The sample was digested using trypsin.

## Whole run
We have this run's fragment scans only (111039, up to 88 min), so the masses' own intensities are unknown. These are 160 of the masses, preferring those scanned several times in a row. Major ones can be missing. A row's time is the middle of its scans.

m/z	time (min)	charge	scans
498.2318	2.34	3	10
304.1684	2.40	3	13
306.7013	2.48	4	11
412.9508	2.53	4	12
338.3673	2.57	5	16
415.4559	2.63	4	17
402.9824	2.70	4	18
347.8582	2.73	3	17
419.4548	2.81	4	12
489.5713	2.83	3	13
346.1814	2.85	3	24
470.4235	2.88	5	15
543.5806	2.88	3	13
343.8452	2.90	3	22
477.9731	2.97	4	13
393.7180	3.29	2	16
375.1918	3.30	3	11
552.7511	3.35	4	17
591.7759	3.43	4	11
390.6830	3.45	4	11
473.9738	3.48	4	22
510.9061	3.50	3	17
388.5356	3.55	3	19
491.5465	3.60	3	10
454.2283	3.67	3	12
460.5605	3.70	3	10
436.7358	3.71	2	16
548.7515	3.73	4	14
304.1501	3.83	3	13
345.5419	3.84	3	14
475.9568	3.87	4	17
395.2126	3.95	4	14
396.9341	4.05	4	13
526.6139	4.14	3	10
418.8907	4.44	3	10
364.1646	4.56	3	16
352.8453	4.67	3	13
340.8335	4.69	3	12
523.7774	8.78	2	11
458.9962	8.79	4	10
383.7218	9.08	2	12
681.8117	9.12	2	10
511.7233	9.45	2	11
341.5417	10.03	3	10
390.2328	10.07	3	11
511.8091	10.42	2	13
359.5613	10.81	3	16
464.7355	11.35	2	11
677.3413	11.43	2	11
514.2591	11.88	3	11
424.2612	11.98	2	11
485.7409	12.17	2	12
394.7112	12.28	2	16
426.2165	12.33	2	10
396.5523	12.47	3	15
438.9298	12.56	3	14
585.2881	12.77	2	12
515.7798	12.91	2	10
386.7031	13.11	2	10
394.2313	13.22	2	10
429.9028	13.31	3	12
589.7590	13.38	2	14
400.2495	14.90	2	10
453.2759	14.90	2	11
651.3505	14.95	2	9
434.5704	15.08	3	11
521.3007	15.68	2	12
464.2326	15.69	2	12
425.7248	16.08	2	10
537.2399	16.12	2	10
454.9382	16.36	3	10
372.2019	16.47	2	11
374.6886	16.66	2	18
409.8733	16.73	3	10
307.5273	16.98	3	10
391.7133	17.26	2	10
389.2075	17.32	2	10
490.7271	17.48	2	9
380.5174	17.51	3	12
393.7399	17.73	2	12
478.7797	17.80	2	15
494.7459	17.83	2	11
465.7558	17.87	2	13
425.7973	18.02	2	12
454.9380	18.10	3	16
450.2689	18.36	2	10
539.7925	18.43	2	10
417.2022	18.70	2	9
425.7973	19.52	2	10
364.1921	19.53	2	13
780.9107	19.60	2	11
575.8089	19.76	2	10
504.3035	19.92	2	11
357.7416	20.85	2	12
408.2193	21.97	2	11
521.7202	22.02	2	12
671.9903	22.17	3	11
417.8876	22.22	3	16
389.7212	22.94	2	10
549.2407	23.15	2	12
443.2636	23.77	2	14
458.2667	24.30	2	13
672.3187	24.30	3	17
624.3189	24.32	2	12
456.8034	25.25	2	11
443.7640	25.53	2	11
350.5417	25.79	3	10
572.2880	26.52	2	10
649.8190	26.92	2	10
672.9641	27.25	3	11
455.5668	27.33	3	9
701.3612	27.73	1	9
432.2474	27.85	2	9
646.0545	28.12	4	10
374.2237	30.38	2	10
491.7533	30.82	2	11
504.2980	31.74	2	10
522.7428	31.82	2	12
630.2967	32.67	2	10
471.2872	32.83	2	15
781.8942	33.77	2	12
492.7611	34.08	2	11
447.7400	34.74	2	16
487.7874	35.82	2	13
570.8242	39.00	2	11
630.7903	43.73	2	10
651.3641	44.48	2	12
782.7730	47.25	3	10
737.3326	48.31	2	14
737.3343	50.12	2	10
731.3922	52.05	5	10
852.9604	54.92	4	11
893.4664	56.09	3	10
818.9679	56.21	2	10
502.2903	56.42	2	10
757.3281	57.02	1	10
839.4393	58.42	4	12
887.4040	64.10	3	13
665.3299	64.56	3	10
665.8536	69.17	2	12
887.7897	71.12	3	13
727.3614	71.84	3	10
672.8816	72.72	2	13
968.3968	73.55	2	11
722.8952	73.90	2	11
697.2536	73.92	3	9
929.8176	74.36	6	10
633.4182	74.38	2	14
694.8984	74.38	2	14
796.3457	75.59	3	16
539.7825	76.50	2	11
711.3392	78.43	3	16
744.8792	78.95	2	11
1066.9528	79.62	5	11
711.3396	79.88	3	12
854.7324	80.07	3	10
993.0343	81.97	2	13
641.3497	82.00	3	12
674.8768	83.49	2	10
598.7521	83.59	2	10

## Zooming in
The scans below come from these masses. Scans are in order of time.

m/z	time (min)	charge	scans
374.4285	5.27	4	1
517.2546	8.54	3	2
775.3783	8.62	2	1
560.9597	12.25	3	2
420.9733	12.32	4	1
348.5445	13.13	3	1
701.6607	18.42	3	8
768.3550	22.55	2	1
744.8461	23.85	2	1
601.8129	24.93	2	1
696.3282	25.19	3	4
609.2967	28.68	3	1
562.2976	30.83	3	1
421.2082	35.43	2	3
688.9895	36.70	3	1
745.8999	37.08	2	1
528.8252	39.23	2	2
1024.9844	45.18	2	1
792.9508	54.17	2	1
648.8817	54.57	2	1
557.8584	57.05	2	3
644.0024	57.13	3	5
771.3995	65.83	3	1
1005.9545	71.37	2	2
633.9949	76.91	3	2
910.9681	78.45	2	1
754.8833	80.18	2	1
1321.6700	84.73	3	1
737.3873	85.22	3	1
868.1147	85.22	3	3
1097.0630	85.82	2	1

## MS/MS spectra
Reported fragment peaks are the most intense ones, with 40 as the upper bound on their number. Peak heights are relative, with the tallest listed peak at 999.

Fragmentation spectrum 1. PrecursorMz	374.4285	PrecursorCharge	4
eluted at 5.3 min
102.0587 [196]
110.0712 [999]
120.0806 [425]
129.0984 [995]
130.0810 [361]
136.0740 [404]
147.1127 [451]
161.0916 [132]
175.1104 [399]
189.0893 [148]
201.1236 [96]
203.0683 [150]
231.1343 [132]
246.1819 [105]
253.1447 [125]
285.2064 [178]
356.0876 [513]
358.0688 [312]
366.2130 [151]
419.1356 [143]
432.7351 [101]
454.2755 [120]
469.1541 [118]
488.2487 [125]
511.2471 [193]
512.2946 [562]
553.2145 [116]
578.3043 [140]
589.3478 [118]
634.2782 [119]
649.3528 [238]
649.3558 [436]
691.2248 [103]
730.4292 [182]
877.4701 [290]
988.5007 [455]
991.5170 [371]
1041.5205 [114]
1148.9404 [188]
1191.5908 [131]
Call: TSDDAQDIHHSIR
Estimated probability: 0.99
Peak identities:
y4: 512.2946
y5: 649.3528
y7: 877.4701
y10: 1191.5908
b2: 189.0893
b4: 419.1356
y8-NH3: 988.5007
a2: 161.0916
Imm-H: 110.0712

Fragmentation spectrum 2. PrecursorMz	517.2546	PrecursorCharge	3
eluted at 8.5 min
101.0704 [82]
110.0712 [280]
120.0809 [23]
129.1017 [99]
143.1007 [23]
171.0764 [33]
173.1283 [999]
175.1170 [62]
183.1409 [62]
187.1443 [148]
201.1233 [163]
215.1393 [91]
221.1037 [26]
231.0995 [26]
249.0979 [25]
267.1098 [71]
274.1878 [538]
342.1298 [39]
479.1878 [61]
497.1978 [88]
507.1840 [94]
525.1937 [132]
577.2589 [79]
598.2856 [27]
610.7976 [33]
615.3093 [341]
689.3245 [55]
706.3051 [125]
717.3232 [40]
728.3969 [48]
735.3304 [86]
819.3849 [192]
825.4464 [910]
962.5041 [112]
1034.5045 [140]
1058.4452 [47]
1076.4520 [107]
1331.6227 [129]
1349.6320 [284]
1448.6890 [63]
Call: TVEEEHPIPEDVR
Estimated probability: 0.99
Peak identities:
y1: 175.1170
y2: 274.1878
y5: 615.3093
y6: 728.3969
y7: 825.4464
y8: 962.5041
y10²⁺: 610.7976
y11: 1349.6320
y12: 1448.6890
b2: 201.1233
y5-NH3: 598.2856
y11-H2O: 1331.6227
a2: 173.1283
internal-EH-H2O: 249.0979
internal-EH: 267.1098
internal-PED: 342.1298
internal-EEEH: 525.1937
Imm-H: 110.0712

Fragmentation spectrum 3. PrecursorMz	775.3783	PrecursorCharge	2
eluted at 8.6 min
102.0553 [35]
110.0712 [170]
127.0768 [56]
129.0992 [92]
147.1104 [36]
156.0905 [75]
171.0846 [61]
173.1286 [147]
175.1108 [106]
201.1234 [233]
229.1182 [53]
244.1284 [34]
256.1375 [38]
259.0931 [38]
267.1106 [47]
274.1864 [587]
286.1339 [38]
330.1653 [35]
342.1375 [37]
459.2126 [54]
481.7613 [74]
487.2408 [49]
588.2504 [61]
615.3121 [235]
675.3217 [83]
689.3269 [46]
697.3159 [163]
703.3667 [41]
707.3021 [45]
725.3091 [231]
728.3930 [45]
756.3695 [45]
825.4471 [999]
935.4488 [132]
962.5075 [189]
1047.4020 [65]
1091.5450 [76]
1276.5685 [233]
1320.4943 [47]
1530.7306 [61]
Same neutral mass as scan 2, at another charge and at about the same time. Shared peaks include scan 2's b2, y2, y5, y6, y7 and y8.
Call: TVEEEHPIPEDVR
Estimated probability: 0.99
Peak identities:
y2: 274.1864
y5: 615.3121
y6: 728.3930
y7: 825.4471
y8: 962.5075
y8²⁺: 481.7613
y9: 1091.5450
y11²⁺: 675.3217
b2: 201.1234
b3: 330.1653
b4: 459.2126
b5: 588.2504
b6: 725.3091
b8: 935.4488
b11: 1276.5685
b6-H2O: 707.3021
a2: 173.1286
a6: 697.3159
internal-VE: 229.1182
internal-EE: 259.0931
internal-EH: 267.1106
Imm-E: 102.0553
Imm-H: 110.0712

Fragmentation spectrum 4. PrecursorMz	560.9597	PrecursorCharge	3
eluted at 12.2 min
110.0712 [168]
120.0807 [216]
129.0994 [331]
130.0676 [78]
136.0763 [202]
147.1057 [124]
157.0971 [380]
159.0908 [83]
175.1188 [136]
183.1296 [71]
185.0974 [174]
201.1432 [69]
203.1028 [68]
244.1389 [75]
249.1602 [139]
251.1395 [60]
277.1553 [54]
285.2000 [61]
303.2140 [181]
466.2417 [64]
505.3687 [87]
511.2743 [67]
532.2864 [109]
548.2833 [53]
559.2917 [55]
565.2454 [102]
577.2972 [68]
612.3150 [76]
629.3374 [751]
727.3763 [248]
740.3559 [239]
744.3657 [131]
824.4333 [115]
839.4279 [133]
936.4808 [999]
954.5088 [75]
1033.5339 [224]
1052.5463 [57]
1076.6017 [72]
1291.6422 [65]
Call: YIIHAEPIDPNDKR
Estimated probability: 0.99
Peak identities:
y1: 175.1188
y2: 303.2140
y4: 532.2864
y5: 629.3374
y6: 744.3657
y8: 954.5088
y11: 1291.6422
b2: 277.1553
b6: 727.3763
b7: 824.4333
b9: 1052.5463
y5-NH3: 612.3150
y7-H2O: 839.4279
y8-H2O: 936.4808
a2: 249.1602
Imm-H: 110.0712
Imm-Y: 136.0763

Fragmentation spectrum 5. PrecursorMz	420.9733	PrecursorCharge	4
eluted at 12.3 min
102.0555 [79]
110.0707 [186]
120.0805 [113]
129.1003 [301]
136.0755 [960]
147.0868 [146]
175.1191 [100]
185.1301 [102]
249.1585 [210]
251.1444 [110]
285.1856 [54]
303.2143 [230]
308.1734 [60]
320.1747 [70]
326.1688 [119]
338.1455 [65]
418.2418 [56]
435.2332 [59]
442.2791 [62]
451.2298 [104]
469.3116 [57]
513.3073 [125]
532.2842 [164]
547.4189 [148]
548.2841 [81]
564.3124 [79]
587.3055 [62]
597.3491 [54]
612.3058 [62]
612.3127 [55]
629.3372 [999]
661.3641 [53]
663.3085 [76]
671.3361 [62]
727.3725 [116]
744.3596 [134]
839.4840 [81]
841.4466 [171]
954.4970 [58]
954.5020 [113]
Same neutral mass as scan 4, at another charge and at about the same time. The peaks in common include that scan's b6, y1, y2, y4, y5, y6 and y8.
Call: YIIHAEPIDPNDKR
Estimated probability: 0.99
Peak identities:
y1: 175.1191
y2: 303.2143
y3: 418.2418
y4: 532.2842
y5: 629.3372
y6: 744.3596
y8: 954.5020
b6: 727.3725
y5-NH3: 612.3127
a2: 249.1585
internal-PID: 326.1688
internal-HAE: 338.1455
internal-IHAE: 451.2298
Imm-E: 102.0555
Imm-H: 110.0707
Imm-Y: 136.0755

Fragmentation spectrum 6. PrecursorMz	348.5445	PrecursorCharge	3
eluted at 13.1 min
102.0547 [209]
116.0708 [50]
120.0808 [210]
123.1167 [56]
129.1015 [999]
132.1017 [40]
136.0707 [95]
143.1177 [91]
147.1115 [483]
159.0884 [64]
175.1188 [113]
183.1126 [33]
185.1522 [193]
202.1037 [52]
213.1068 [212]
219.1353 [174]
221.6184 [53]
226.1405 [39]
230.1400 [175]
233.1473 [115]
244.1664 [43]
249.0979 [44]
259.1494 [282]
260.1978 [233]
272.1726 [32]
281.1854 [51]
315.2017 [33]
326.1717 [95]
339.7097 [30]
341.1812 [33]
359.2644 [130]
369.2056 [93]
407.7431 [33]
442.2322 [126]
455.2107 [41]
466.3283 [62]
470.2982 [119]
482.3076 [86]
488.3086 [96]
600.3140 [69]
Call: TKPDLEVLK at M+1
Estimated probability: 0.99
Peak identities:
y1: 147.1115
y2: 260.1978
y3: 359.2644
y4: 488.3086
b4: 442.2322
b4²⁺: 221.6184
y1-H2O: 129.1015
y4-H2O: 470.2982
b4-NH3²⁺: 213.1068
internal-PDL: 326.1717
internal-KPD: 341.1812
internal-PDLE: 455.2107
Imm-E: 102.0547

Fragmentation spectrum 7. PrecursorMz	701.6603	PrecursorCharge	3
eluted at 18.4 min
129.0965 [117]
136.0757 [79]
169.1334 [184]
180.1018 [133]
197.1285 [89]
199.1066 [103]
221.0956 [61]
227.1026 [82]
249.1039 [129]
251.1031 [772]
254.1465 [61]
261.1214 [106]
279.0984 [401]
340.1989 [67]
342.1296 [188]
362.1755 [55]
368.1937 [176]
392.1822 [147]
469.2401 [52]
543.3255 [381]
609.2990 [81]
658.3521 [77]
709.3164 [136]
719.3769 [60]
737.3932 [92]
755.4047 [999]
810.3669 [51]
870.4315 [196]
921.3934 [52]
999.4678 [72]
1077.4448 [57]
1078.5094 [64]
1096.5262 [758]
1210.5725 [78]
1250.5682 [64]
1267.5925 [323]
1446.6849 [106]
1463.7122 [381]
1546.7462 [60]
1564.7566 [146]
Call: DYIM(ox)TPVGNPEDPDGPNKK
Estimated probability: 0.99
Peak identities:
y5: 543.3255
y6: 658.3521
y7: 755.4047
y8: 870.4315
y9: 999.4678
y10: 1096.5262
y11: 1210.5725
y12: 1267.5925
y14: 1463.7122
y15: 1564.7566
b2: 279.0984
b3: 392.1822
y7-H2O: 737.3932
y10-H2O: 1078.5094
y12-NH3: 1250.5682
y14-NH3: 1446.6849
y15-H2O: 1546.7462
a2: 251.1031
internal-PV-CO: 169.1334
internal-PV: 197.1285
internal-TP: 199.1066
internal-PE: 227.1026
internal-PNK: 340.1989
internal-PED: 342.1296
internal-IM(ox)T: 362.1755
internal-PVGN: 368.1937
internal-PDGPNK: 609.2990
Imm-Y: 136.0757

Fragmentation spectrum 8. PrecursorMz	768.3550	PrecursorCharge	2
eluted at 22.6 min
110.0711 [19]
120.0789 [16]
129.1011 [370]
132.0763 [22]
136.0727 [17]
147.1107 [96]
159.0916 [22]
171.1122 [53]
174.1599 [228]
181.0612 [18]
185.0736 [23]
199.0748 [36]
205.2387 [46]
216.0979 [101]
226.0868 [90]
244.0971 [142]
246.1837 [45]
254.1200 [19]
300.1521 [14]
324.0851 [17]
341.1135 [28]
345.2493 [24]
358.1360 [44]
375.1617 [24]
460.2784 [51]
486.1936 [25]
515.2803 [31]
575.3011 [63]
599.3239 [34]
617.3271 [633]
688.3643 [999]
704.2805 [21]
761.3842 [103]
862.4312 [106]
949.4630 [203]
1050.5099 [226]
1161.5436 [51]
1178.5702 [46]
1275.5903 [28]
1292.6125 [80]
Call: NENQTSTWDDVVK
Estimated probability: 0.99
Peak identities:
y1: 147.1107
y2: 246.1837
y3: 345.2493
y4: 460.2784
y5: 575.3011
y6: 761.3842
y7: 862.4312
y8: 949.4630
y9: 1050.5099
y10: 1178.5702
y11: 1292.6125
b3: 358.1360
b4: 486.1936
y1-H2O: 129.1011
y10-NH3: 1161.5436
y11-NH3: 1275.5903
b3-NH3: 341.1135
a2: 216.0979
Imm-W: 159.0916

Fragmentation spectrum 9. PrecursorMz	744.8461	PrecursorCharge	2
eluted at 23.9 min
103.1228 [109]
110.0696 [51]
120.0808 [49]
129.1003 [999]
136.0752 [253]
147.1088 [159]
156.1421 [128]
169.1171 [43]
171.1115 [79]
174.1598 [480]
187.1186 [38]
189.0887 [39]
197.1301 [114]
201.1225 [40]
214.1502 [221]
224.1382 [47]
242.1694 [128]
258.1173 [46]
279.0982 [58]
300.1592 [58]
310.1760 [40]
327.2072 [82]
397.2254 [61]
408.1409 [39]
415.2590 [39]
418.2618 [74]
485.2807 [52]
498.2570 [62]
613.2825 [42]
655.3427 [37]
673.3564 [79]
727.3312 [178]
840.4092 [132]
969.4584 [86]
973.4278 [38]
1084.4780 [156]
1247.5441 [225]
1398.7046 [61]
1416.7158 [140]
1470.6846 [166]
Call: QIYDELNDTSYK
Estimated probability: 0.99
Peak identities:
y2: 310.1760
y4: 498.2570
y5: 613.2825
y6: 727.3312
y7: 840.4092
y8: 969.4584
y9: 1084.4780
y10: 1247.5441
b2-H2O: 224.1382
b8-H2O: 973.4278
internal-YDE: 408.1409
Imm-Y: 136.0752

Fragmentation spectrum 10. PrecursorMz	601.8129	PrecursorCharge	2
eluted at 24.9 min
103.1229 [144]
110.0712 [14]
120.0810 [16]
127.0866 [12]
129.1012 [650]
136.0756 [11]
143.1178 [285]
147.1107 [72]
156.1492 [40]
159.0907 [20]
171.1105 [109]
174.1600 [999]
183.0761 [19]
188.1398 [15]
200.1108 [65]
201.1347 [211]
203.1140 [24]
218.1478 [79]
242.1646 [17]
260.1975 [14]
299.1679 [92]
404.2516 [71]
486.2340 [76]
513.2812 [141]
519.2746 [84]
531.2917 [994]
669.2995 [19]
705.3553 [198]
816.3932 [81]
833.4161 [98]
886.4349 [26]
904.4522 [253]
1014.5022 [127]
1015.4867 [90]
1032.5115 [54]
Call: GLQAQWDSVAK
Estimated probability: 0.99
Peak identities:
y1: 147.1107
y2: 218.1478
y4: 404.2516
y5: 519.2746
y6: 705.3553
y7: 833.4161
y8: 904.4522
y9: 1032.5115
b2: 171.1105
b3: 299.1679
y1-H2O: 129.1012
y7-NH3: 816.3932
y8-H2O: 886.4349
y9-H2O: 1014.5022
y9-NH3: 1015.4867
a2: 143.1178
Imm-W: 159.0907

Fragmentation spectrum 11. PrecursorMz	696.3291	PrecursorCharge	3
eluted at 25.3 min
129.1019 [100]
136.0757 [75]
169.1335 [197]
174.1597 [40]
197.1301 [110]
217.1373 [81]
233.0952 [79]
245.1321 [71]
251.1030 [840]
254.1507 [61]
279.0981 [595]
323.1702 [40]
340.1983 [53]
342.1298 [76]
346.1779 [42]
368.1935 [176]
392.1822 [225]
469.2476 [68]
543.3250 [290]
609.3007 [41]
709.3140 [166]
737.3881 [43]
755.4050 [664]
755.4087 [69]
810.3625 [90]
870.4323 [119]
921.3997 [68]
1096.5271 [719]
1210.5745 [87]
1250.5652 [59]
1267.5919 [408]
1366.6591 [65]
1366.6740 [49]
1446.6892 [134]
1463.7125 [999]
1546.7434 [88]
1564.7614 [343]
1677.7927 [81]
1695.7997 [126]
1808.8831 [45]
Against scan 7, this peptide measures about 15.99 Da lighter. Recurring here: that scan's y5, y7, y8, y10, y11, y12, y14 and y15.
Call: DYIMTPVGNPEDPDGPNKK
Estimated probability: 0.99
Peak identities:
y5: 543.3250
y7: 755.4050
y8: 870.4323
y10: 1096.5271
y11: 1210.5745
y12: 1267.5919
y13: 1366.6591
y14: 1463.7125
y15: 1564.7614
y16: 1695.7997
y17: 1808.8831
b2: 279.0981
b3: 392.1822
y1-H2O: 129.1019
y7-H2O: 737.3881
y12-NH3: 1250.5652
y14-NH3: 1446.6892
y15-H2O: 1546.7434
y16-H2O: 1677.7927
a2: 251.1030
internal-PV-CO: 169.1335
internal-PV: 197.1301
internal-IM-CO: 217.1373
internal-MT: 233.0952
internal-IM: 245.1321
internal-PVG: 254.1507
internal-PNK: 340.1983
internal-PED: 342.1298
internal-IMT: 346.1779
internal-PVGN: 368.1935
internal-PDGPNK: 609.3007
Imm-Y: 136.0757

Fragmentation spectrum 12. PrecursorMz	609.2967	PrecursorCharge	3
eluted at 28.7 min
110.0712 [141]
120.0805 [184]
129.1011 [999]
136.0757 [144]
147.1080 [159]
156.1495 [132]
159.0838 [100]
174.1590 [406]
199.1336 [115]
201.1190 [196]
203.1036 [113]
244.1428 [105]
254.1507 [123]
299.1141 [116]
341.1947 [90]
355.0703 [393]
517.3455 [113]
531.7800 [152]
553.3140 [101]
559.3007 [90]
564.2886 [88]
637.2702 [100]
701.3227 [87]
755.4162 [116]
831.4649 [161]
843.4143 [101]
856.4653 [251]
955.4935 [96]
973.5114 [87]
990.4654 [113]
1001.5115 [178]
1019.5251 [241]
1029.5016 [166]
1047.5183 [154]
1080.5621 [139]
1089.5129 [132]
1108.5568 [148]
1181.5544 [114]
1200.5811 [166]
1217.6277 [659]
Call: ASIMGMSQYTTASHIAR at M+1
Estimated probability: 0.60
Peak identities:
y7: 755.4162
y8: 856.4653
y9: 1019.5251
y9-H2O: 1001.5115
b3-H2O: 254.1507
Imm-H: 110.0712
Imm-Y: 136.0757

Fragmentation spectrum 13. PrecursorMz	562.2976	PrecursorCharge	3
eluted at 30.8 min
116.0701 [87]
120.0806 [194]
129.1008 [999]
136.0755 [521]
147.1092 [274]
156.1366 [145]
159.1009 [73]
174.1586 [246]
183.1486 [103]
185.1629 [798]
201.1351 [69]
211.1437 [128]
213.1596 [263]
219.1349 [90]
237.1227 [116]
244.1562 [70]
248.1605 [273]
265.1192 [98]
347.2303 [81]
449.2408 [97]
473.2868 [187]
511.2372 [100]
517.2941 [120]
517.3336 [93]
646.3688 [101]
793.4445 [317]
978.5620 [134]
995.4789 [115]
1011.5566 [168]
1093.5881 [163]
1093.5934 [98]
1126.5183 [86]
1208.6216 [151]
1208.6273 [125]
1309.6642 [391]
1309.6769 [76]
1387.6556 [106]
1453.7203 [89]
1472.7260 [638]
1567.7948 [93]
Call: VLYTDDGKFEGIVTK
Estimated probability: 0.99
Peak identities:
y2: 248.1605
y3: 347.2303
y5: 517.3336
y7: 793.4445
y9: 978.5620
y10: 1093.5881
y11: 1208.6216
y12: 1309.6642
y13: 1472.7260
b2: 213.1596
y1-H2O: 129.1008
y2-NH3²⁺: 116.0701
y14-H2O: 1567.7948
a2: 185.1629
internal-YT-CO: 237.1227
internal-YT: 265.1192
Imm-F: 120.0806
Imm-Y: 136.0755

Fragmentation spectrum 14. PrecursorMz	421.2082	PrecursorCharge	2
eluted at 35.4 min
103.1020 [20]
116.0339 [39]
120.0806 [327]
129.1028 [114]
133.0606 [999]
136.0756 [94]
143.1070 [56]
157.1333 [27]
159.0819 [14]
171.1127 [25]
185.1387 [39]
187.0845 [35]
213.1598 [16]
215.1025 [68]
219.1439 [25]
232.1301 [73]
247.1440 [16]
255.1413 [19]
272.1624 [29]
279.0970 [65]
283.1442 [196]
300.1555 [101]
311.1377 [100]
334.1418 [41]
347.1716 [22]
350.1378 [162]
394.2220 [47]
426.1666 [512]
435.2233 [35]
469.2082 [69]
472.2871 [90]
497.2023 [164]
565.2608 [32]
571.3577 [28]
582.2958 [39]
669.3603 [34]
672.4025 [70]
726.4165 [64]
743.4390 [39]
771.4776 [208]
Call: FYDAIVN
Estimated probability: 0.95
Peak identities:
y1: 133.0606
y2: 232.1301
b2: 311.1377
b3: 426.1666
b4: 497.2023
y1-NH3: 116.0339
y2-NH3: 215.1025
a2: 283.1442
a4: 469.2082
internal-IV: 213.1598
internal-YD: 279.0970
internal-DAI: 300.1555
Imm-F: 120.0806
Imm-Y: 136.0756

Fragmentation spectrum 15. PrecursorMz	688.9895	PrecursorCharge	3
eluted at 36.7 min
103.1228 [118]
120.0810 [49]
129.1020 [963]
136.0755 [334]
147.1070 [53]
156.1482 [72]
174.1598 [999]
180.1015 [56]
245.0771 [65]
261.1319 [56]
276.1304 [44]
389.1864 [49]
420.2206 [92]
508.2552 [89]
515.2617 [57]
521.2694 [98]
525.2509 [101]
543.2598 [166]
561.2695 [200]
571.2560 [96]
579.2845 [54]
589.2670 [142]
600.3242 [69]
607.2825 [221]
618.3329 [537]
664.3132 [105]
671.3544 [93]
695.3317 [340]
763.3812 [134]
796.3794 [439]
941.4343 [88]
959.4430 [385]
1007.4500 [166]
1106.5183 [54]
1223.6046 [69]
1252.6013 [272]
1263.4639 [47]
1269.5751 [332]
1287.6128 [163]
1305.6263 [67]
Call: LM(ox)QFAGVEDVYTSSTGSTR
Estimated probability: 0.99
Peak identities:
y4: 420.2206
y5: 521.2694
y7: 695.3317
y8: 796.3794
y9: 959.4430
b3: 389.1864
b6: 664.3132
b7: 763.3812
b9: 1007.4500
b10: 1106.5183
b11: 1269.5751
y9-H2O: 941.4343
Imm-F: 120.0810
Imm-Y: 136.0755

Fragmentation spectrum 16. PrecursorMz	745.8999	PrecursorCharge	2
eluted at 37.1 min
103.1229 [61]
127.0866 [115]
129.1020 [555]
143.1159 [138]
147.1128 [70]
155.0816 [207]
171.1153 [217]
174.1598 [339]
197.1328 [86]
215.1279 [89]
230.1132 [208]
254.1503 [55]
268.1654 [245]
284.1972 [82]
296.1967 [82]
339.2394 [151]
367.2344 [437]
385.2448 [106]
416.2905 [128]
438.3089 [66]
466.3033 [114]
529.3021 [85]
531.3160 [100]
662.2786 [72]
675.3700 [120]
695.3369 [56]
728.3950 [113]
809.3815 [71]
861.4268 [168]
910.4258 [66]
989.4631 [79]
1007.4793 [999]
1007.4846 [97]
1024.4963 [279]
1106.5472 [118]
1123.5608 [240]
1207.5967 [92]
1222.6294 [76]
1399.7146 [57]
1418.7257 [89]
Call: AVLTVPTNFSDAQK
Estimated probability: 0.90
Peak identities:
y1: 147.1128
y6: 695.3369
y7: 809.3815
y8: 910.4258
y9: 1007.4793
y10: 1106.5472
y11: 1207.5967
b2: 171.1153
b3: 284.1972
b4: 385.2448
y1-H2O: 129.1020
y9-H2O: 989.4631
b4-H2O: 367.2344
b5-H2O: 466.3033
a2: 143.1159
internal-PTNFSD: 662.2786

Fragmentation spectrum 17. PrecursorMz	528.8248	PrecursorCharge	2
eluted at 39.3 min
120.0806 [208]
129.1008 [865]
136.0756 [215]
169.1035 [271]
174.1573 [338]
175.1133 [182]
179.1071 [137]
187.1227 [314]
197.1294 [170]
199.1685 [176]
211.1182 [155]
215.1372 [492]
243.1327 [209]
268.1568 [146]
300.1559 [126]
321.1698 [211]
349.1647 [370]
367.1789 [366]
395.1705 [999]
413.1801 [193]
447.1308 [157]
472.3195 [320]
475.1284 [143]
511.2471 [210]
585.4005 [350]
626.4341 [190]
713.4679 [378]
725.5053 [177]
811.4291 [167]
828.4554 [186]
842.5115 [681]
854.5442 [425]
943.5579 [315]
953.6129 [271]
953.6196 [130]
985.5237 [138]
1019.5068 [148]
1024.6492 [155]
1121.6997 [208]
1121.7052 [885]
Call: LTEQLAILR
Estimated probability: 0.99
Peak identities:
y4: 472.3195
y5: 585.4005
y6: 713.4679
y7: 842.5115
y8: 943.5579
b2: 215.1372
b2-H2O: 197.1294

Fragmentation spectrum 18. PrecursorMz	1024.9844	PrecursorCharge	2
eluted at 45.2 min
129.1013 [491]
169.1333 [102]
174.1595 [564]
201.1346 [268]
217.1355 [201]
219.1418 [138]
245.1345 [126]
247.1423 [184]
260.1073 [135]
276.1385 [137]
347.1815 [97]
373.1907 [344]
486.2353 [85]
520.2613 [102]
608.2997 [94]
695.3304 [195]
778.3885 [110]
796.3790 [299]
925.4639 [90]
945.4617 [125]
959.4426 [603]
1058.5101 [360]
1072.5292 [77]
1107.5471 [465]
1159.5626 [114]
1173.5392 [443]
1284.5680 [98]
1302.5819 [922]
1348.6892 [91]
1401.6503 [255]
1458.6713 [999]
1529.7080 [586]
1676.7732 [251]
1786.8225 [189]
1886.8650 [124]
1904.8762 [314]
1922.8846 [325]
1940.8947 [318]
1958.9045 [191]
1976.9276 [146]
Against scan 15, the neutral mass is about 15.99 Da lighter. Shared peaks include that scan's y7, y8 and y9. Moved by the same mass: scan 15's b3 to 373.1907.
Call: LMQFAGVEDVYTSSTGSTR
Estimated probability: 0.99
Peak identities:
y6: 608.2997
y7: 695.3304
y8: 796.3790
y9: 959.4426
y10: 1058.5101
y11: 1173.5392
y12: 1302.5819
y13: 1401.6503
y14: 1458.6713
y15: 1529.7080
y16: 1676.7732
b2: 245.1345
b3: 373.1907
b4: 520.2613
y12-H2O: 1284.5680
y17-H2O: 1786.8225
a2: 217.1355
internal-MQ: 260.1073

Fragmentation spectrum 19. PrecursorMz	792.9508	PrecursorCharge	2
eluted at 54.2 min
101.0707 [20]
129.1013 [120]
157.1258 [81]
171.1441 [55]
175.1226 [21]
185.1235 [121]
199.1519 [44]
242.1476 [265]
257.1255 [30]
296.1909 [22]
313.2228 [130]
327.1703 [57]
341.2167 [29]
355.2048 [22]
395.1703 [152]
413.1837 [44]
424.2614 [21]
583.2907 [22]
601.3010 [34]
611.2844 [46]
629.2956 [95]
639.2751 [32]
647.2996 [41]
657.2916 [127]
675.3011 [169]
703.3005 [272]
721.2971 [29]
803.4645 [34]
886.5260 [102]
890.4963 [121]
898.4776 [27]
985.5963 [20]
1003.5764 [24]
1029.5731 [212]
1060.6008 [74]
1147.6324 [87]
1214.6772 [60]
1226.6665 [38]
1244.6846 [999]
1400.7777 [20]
Call: ALGVPSGLSVSLISER
Estimated probability: 0.99
Peak identities:
y7: 803.4645
y8: 890.4963
y9: 1003.5764
y10: 1060.6008
y11: 1147.6324
y12: 1244.6846
y14: 1400.7777
b3: 242.1476
b4: 341.2167
y12-H2O: 1226.6665
a4: 313.2228

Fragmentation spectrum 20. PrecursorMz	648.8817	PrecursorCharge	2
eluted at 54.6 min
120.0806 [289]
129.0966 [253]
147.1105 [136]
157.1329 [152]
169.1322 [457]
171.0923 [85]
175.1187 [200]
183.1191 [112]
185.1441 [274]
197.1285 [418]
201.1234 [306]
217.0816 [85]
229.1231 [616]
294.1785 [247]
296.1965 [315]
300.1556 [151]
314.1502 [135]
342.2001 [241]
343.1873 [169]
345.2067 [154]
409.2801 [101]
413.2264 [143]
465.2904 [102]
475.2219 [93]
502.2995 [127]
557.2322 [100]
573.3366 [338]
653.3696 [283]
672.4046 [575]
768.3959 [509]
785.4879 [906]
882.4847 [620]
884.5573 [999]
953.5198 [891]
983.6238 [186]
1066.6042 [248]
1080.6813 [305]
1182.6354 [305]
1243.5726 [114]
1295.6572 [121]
Call: TDPVVIVAIVDR
Estimated probability: 0.99
Peak identities:
y1: 175.1187
y4: 502.2995
y5: 573.3366
y6: 672.4046
y7: 785.4879
y8: 884.5573
y9: 983.6238
y10: 1080.6813
b2: 217.0816
internal-PVV: 296.1965
internal-PVVI: 409.2801

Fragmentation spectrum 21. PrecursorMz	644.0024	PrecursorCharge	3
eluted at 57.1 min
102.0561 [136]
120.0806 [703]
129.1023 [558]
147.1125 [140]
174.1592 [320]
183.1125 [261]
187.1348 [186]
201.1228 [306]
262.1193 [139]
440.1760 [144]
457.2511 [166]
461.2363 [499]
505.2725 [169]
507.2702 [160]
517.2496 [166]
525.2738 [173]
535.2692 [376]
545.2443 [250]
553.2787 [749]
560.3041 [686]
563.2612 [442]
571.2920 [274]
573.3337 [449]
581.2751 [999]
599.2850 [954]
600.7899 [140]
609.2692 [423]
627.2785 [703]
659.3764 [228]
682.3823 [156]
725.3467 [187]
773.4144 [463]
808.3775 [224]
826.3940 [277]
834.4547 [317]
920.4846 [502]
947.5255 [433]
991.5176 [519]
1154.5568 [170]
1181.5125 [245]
Call: EVNDPAVTIAFNVVGQEK
Estimated probability: 0.99
Peak identities:
y1: 147.1125
y4: 461.2363
y5: 560.3041
y6: 659.3764
y7: 773.4144
y8: 920.4846
y9: 991.5176
b7: 725.3467
b8: 826.3940
y1-H2O: 129.1023
b4-H2O: 440.1760
b8-H2O: 808.3775
a1: 102.0561
a2: 201.1228
Imm-F: 120.0806

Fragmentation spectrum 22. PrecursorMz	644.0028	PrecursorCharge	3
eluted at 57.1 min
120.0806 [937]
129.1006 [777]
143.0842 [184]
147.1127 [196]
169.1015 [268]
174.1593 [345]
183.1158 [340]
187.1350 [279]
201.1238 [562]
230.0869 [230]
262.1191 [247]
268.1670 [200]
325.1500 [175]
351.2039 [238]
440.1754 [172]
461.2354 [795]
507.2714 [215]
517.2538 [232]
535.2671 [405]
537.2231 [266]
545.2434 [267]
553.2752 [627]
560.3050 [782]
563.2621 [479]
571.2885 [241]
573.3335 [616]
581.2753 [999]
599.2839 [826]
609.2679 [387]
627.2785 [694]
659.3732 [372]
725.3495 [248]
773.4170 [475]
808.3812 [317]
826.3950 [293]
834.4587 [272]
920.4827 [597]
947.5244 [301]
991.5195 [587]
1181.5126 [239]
The same precursor as scan 21 and at about the same time. The peaks in common include scan 21's b8, y1, y4, y5, y6, y7, y8 and y9.
Call: EVNDPAVTIAFNVVGQEK
Estimated probability: 0.99
Peak identities:
y1: 147.1127
y4: 461.2354
y5: 560.3050
y6: 659.3732
y7: 773.4170
y8: 920.4827
y9: 991.5195
b7: 725.3495
b8: 826.3950
y1-H2O: 129.1006
b3-H2O: 325.1500
b4-H2O: 440.1754
b8-H2O: 808.3812
a2: 201.1238
internal-FN: 262.1191
internal-PAV: 268.1670
Imm-F: 120.0806

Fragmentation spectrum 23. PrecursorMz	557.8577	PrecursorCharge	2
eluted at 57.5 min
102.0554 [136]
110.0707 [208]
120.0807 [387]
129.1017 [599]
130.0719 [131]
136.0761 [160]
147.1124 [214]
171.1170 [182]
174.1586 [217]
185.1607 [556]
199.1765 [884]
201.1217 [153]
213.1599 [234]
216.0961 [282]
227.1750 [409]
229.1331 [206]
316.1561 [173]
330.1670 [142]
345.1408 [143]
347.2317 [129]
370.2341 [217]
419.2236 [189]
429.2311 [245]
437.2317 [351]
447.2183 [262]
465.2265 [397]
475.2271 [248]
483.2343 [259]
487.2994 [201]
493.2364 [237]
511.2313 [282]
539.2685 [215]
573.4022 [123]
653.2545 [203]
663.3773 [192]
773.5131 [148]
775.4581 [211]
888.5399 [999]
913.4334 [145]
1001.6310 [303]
Call: ILDTVLLSLK
Estimated probability: 0.90
Lower-ranked matches: LLLVDLTSLK 0.10
Peak identities, assuming the first:
y1: 147.1124
y3: 347.2317
y5: 573.4022
y7: 773.5131
y8: 888.5399
y9: 1001.6310
b2: 227.1750
y1-H2O: 129.1017
internal-LDT: 330.1670
internal-LDTV: 429.2311

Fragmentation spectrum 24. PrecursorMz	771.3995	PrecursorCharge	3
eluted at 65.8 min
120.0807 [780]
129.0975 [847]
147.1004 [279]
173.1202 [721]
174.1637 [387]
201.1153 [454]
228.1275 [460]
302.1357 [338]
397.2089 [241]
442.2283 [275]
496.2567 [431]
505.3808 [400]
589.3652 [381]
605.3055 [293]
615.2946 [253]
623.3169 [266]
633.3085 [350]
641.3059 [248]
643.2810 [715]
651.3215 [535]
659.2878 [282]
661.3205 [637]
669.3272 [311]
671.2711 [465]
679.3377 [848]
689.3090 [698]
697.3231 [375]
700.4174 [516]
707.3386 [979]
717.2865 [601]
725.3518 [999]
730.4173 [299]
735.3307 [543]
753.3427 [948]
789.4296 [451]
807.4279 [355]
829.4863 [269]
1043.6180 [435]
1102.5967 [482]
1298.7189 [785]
Call: SDVEEVQQVPVAELTIEDALK
Estimated probability: 0.90
Peak identities:
y7: 789.4296
y10: 1102.5967
y12: 1298.7189
b3: 302.1357
b6: 659.2878

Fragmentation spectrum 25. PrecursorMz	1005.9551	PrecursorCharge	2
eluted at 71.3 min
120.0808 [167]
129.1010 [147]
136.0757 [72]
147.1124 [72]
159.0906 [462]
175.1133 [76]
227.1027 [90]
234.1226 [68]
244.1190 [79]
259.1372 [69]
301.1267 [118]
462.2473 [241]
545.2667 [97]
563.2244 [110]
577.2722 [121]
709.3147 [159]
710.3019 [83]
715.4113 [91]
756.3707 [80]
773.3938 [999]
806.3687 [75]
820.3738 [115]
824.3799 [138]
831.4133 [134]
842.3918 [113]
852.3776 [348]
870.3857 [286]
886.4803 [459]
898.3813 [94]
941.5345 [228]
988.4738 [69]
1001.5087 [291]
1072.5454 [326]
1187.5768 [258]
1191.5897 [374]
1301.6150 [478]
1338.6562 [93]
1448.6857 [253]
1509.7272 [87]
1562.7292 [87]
Call: FDWNFNDADLPVDTWR
Estimated probability: 0.99
Peak identities:
y3: 462.2473
y4: 577.2722
y6: 773.3938
y7: 886.4803
y8: 1001.5087
y9: 1072.5454
y10: 1187.5768
y11: 1301.6150
y12: 1448.6857
y13: 1562.7292
b4: 563.2244
b5: 710.3019
y6-NH3: 756.3707
Imm-F: 120.0808
Imm-W: 159.0906

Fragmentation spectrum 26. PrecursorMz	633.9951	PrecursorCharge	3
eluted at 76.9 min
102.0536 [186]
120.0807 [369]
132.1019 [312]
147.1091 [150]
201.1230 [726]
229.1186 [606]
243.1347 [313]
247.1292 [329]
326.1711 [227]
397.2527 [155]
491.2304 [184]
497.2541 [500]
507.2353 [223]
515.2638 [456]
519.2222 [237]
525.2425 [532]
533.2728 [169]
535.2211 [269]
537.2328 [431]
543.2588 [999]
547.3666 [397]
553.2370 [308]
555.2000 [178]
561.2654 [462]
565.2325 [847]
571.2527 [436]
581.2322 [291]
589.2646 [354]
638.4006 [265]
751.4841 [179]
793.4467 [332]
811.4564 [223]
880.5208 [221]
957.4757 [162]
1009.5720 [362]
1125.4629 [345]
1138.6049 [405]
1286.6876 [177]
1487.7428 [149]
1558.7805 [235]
Call: LDIADSFEEELIQHLK
Estimated probability: 0.99
Peak identities:
y3: 397.2527
y5: 638.4006
y6: 751.4841
y7: 880.5208
y8: 1009.5720
y9: 1138.6049
y12: 1487.7428
y13: 1558.7805
b2: 229.1186
a2: 201.1230
Imm-F: 120.0807

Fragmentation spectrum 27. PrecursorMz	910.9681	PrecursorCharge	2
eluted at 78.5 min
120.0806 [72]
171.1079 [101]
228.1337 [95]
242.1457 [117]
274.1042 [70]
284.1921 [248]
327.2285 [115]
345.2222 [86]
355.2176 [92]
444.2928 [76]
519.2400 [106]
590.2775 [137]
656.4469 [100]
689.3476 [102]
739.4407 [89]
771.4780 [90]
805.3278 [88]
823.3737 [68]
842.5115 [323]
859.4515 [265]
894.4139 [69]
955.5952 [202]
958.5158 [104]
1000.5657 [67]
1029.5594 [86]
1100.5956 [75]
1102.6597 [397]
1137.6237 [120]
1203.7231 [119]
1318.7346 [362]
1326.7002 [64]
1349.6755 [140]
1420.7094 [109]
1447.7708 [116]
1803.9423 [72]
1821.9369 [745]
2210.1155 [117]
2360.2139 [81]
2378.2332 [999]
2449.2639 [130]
Call: SGETEDPFIADLVVGLR at M+3
Estimated probability: 0.99
Peak identities:
y3: 345.2222
y4: 444.2928
y6: 656.4469
y7: 771.4780
y8: 842.5115
y9: 955.5952
y10: 1102.6597
b3: 274.1042
Imm-F: 120.0806

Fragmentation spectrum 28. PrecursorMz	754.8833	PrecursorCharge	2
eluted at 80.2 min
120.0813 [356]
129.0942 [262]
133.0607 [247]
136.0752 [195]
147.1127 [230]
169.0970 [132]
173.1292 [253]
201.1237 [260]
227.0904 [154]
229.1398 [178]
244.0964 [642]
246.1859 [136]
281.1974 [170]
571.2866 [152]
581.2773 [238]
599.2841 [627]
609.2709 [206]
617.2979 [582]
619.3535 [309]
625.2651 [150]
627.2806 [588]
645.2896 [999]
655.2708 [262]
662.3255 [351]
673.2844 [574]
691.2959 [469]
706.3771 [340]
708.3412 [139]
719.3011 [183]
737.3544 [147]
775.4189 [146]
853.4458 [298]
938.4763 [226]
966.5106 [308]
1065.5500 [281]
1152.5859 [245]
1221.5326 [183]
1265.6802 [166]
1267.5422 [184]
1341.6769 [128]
Call: DQLDALFSPFDLK
Estimated probability: 0.99
Peak identities:
y1: 147.1127
y5: 619.3535
y6: 706.3771
y7: 853.4458
y8: 966.5106
y10: 1152.5859
y11: 1265.6802
b2: 244.0964
Imm-F: 120.0813

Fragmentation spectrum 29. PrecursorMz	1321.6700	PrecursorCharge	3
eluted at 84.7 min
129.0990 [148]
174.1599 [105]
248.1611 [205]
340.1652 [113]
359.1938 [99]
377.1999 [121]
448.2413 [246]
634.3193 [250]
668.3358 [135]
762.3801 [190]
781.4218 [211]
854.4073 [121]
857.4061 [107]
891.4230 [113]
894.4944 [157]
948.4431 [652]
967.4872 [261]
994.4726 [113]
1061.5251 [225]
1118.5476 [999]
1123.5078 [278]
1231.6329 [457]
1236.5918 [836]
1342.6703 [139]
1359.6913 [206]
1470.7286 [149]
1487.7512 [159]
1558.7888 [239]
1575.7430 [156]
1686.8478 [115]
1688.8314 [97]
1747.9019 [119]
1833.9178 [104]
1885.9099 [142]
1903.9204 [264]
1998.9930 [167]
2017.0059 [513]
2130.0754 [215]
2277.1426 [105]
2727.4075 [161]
Call: GPDPEVYVHEIPGGQLTNLLFQAQQLGLGEQWAETK
Estimated probability: 0.99
Peak identities:
y2: 248.1611
y3: 377.1999
y4: 448.2413
y5: 634.3193
y6: 762.3801
y7: 891.4230
y8: 948.4431
y9: 1061.5251
y10: 1118.5476
y11: 1231.6329
y12: 1359.6913
y13: 1487.7512
y14: 1558.7888
y15: 1686.8478
y16: 1833.9178
y25: 2727.4075
b8: 857.4061
b9: 994.4726
b10: 1123.5078
b11: 1236.5918
b15: 1575.7430
b16: 1688.8314
b18: 1903.9204
b19: 2017.0059
b20: 2130.0754
b21: 2277.1426
y3-H2O: 359.1938
y12-NH3: 1342.6703
y13-NH3: 1470.7286
b18-H2O: 1885.9099
b19-H2O: 1998.9930

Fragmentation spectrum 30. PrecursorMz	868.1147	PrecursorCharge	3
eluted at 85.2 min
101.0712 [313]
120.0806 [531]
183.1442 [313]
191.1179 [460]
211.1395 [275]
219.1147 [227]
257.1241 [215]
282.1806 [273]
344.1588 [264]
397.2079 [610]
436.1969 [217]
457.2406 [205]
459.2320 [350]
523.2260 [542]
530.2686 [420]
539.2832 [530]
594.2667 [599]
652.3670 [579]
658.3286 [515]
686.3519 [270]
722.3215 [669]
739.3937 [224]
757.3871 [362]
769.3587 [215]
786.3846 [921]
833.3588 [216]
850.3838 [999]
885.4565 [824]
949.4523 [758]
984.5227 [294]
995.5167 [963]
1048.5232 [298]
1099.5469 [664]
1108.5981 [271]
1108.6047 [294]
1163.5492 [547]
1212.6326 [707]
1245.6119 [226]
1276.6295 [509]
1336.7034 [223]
Call: AFPLADAALSQQILDVVQQASNM(ox)R
Estimated probability: 0.99
Peak identities:
y3: 436.1969
y4: 523.2260
y5: 594.2667
y6: 722.3215
y7: 850.3838
y8: 949.4523
y9: 1048.5232
y10: 1163.5492
y11: 1276.6295
b2: 219.1147
b7: 686.3519
b8: 757.3871
y4-CH4SO: 459.2320
y5-CH4SO: 530.2686
y6-CH4SO: 658.3286
y7-CH4SO: 786.3846
y7-NH3: 833.3588
y8-CH4SO: 885.4565
y9-CH4SO: 984.5227
y10-CH4SO: 1099.5469
y11-CH4SO: 1212.6326
a2: 191.1179
internal-QQ: 257.1241
internal-PLA: 282.1806
internal-SQQ: 344.1588
internal-PLAD: 397.2079
internal-LSQQ: 457.2406
internal-PLADAA: 539.2832
Imm-Q: 101.0712
Imm-F: 120.0806

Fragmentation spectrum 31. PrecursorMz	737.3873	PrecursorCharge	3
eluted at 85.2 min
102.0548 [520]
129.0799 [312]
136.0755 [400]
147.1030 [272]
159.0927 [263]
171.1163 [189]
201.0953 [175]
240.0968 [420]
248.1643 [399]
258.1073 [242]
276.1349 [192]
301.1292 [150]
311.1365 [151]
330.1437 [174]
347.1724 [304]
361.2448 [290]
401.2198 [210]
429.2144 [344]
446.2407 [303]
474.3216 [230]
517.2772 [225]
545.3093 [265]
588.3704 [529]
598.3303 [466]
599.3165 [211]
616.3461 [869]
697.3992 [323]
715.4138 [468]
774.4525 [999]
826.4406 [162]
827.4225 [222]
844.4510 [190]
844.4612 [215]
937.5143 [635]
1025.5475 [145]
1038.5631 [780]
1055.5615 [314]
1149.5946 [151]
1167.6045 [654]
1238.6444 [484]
Call: QFAVVAVEQAETYWNLITK
Estimated probability: 0.99
Peak identities:
y2: 248.1643
y3: 361.2448
y5: 588.3704
y6: 774.4525
y7: 937.5143
y8: 1038.5631
y9: 1167.6045
y10: 1238.6444
b2: 276.1349
b3: 347.1724
b4: 446.2407
b5: 545.3093
b6: 616.3461
b7: 715.4138
b8: 844.4612
y9-H2O: 1149.5946
b3-NH3: 330.1437
b4-NH3: 429.2144
b6-H2O: 598.3303
b6-NH3: 599.3165
b7-H2O: 697.3992
b8-H2O: 826.4406
b10-H2O: 1025.5475
internal-EQ-H2O: 240.0968
internal-EQ: 258.1073
internal-WN: 301.1292
Imm-E: 102.0548
Imm-Y: 136.0755
Imm-W: 159.0927

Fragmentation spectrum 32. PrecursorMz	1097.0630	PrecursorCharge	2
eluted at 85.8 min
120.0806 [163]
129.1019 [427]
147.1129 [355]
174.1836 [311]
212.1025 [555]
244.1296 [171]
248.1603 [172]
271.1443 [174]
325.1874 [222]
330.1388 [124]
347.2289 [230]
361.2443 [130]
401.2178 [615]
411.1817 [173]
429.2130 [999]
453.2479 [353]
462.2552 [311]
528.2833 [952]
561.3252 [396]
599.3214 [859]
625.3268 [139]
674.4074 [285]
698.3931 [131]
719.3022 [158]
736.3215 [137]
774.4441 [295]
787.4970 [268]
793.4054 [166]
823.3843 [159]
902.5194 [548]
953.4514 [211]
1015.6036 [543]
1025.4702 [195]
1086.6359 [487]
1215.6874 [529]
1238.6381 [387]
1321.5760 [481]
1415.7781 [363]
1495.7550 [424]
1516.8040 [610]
Against scan 31, this peptide measures about 17.03 Da lighter. Recurring here: that scan's y2, y3, y6 and y10. Moved by the same mass: that scan's b3 to 330.1388, b4 to 429.2130, b5 to 528.2833, b6 to 599.3214, b7 to 698.3931.
Call: (pyro)-QFAVVAVEQAETYWNLITK
Estimated probability: 0.99
Peak identities:
y1: 147.1129
y2: 248.1603
y3: 361.2443
y6: 774.4441
y10: 1238.6381
y12: 1495.7550
b3: 330.1388
b4: 429.2130
b5: 528.2833
b6: 599.3214
b7: 698.3931
y1-H2O: 129.1019
a4: 401.2178
Imm-F: 120.0806
Probable second peptide in the scan: YGSSAGNVGDEGGVAPNIQTAEEALDLIVDSIK, 3+, precursor 1097.21. Ions: y3 347.2289, y4 462.2552, y5 561.3252, y6 674.4074, b8 736.3215, y7 787.4970, y8 902.5194, y9 1015.6036, y10 1086.6359, y11 1215.6874, y14 1516.8040

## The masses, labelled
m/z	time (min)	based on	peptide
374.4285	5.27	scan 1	TSDDAQDIHHSIR
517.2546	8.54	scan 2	TVEEEHPIPEDVR
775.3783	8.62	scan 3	TVEEEHPIPEDVR
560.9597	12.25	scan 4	YIIHAEPIDPNDKR
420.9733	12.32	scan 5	YIIHAEPIDPNDKR
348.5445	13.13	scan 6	TKPDLEVLK at M+1
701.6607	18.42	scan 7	DYIM(ox)TPVGNPEDPDGPNKK
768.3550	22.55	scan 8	NENQTSTWDDVVK
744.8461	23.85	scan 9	QIYDELNDTSYK
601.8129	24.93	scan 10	GLQAQWDSVAK
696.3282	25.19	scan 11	DYIMTPVGNPEDPDGPNKK
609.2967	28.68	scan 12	ASIMGMSQYTTASHIAR at M+1 (uncertain)
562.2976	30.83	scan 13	VLYTDDGKFEGIVTK
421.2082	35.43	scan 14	FYDAIVN
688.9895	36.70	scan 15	LM(ox)QFAGVEDVYTSSTGSTR
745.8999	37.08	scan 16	AVLTVPTNFSDAQK
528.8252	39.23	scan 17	LTEQLAILR
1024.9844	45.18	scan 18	LMQFAGVEDVYTSSTGSTR
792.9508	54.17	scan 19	ALGVPSGLSVSLISER
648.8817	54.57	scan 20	TDPVVIVAIVDR
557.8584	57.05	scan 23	ILDTVLLSLK
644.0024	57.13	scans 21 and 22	EVNDPAVTIAFNVVGQEK
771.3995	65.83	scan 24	SDVEEVQQVPVAELTIEDALK
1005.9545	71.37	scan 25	FDWNFNDADLPVDTWR
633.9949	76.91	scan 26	LDIADSFEEELIQHLK
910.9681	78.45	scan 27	SGETEDPFIADLVVGLR at M+3
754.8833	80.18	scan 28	DQLDALFSPFDLK
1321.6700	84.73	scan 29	GPDPEVYVHEIPGGQLTNLLFQAQQLGLGEQWAETK
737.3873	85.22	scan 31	QFAVVAVEQAETYWNLITK
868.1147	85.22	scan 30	AFPLADAALSQQILDVVQQASNM(ox)R
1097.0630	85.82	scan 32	(pyro)-QFAVVAVEQAETYWNLITK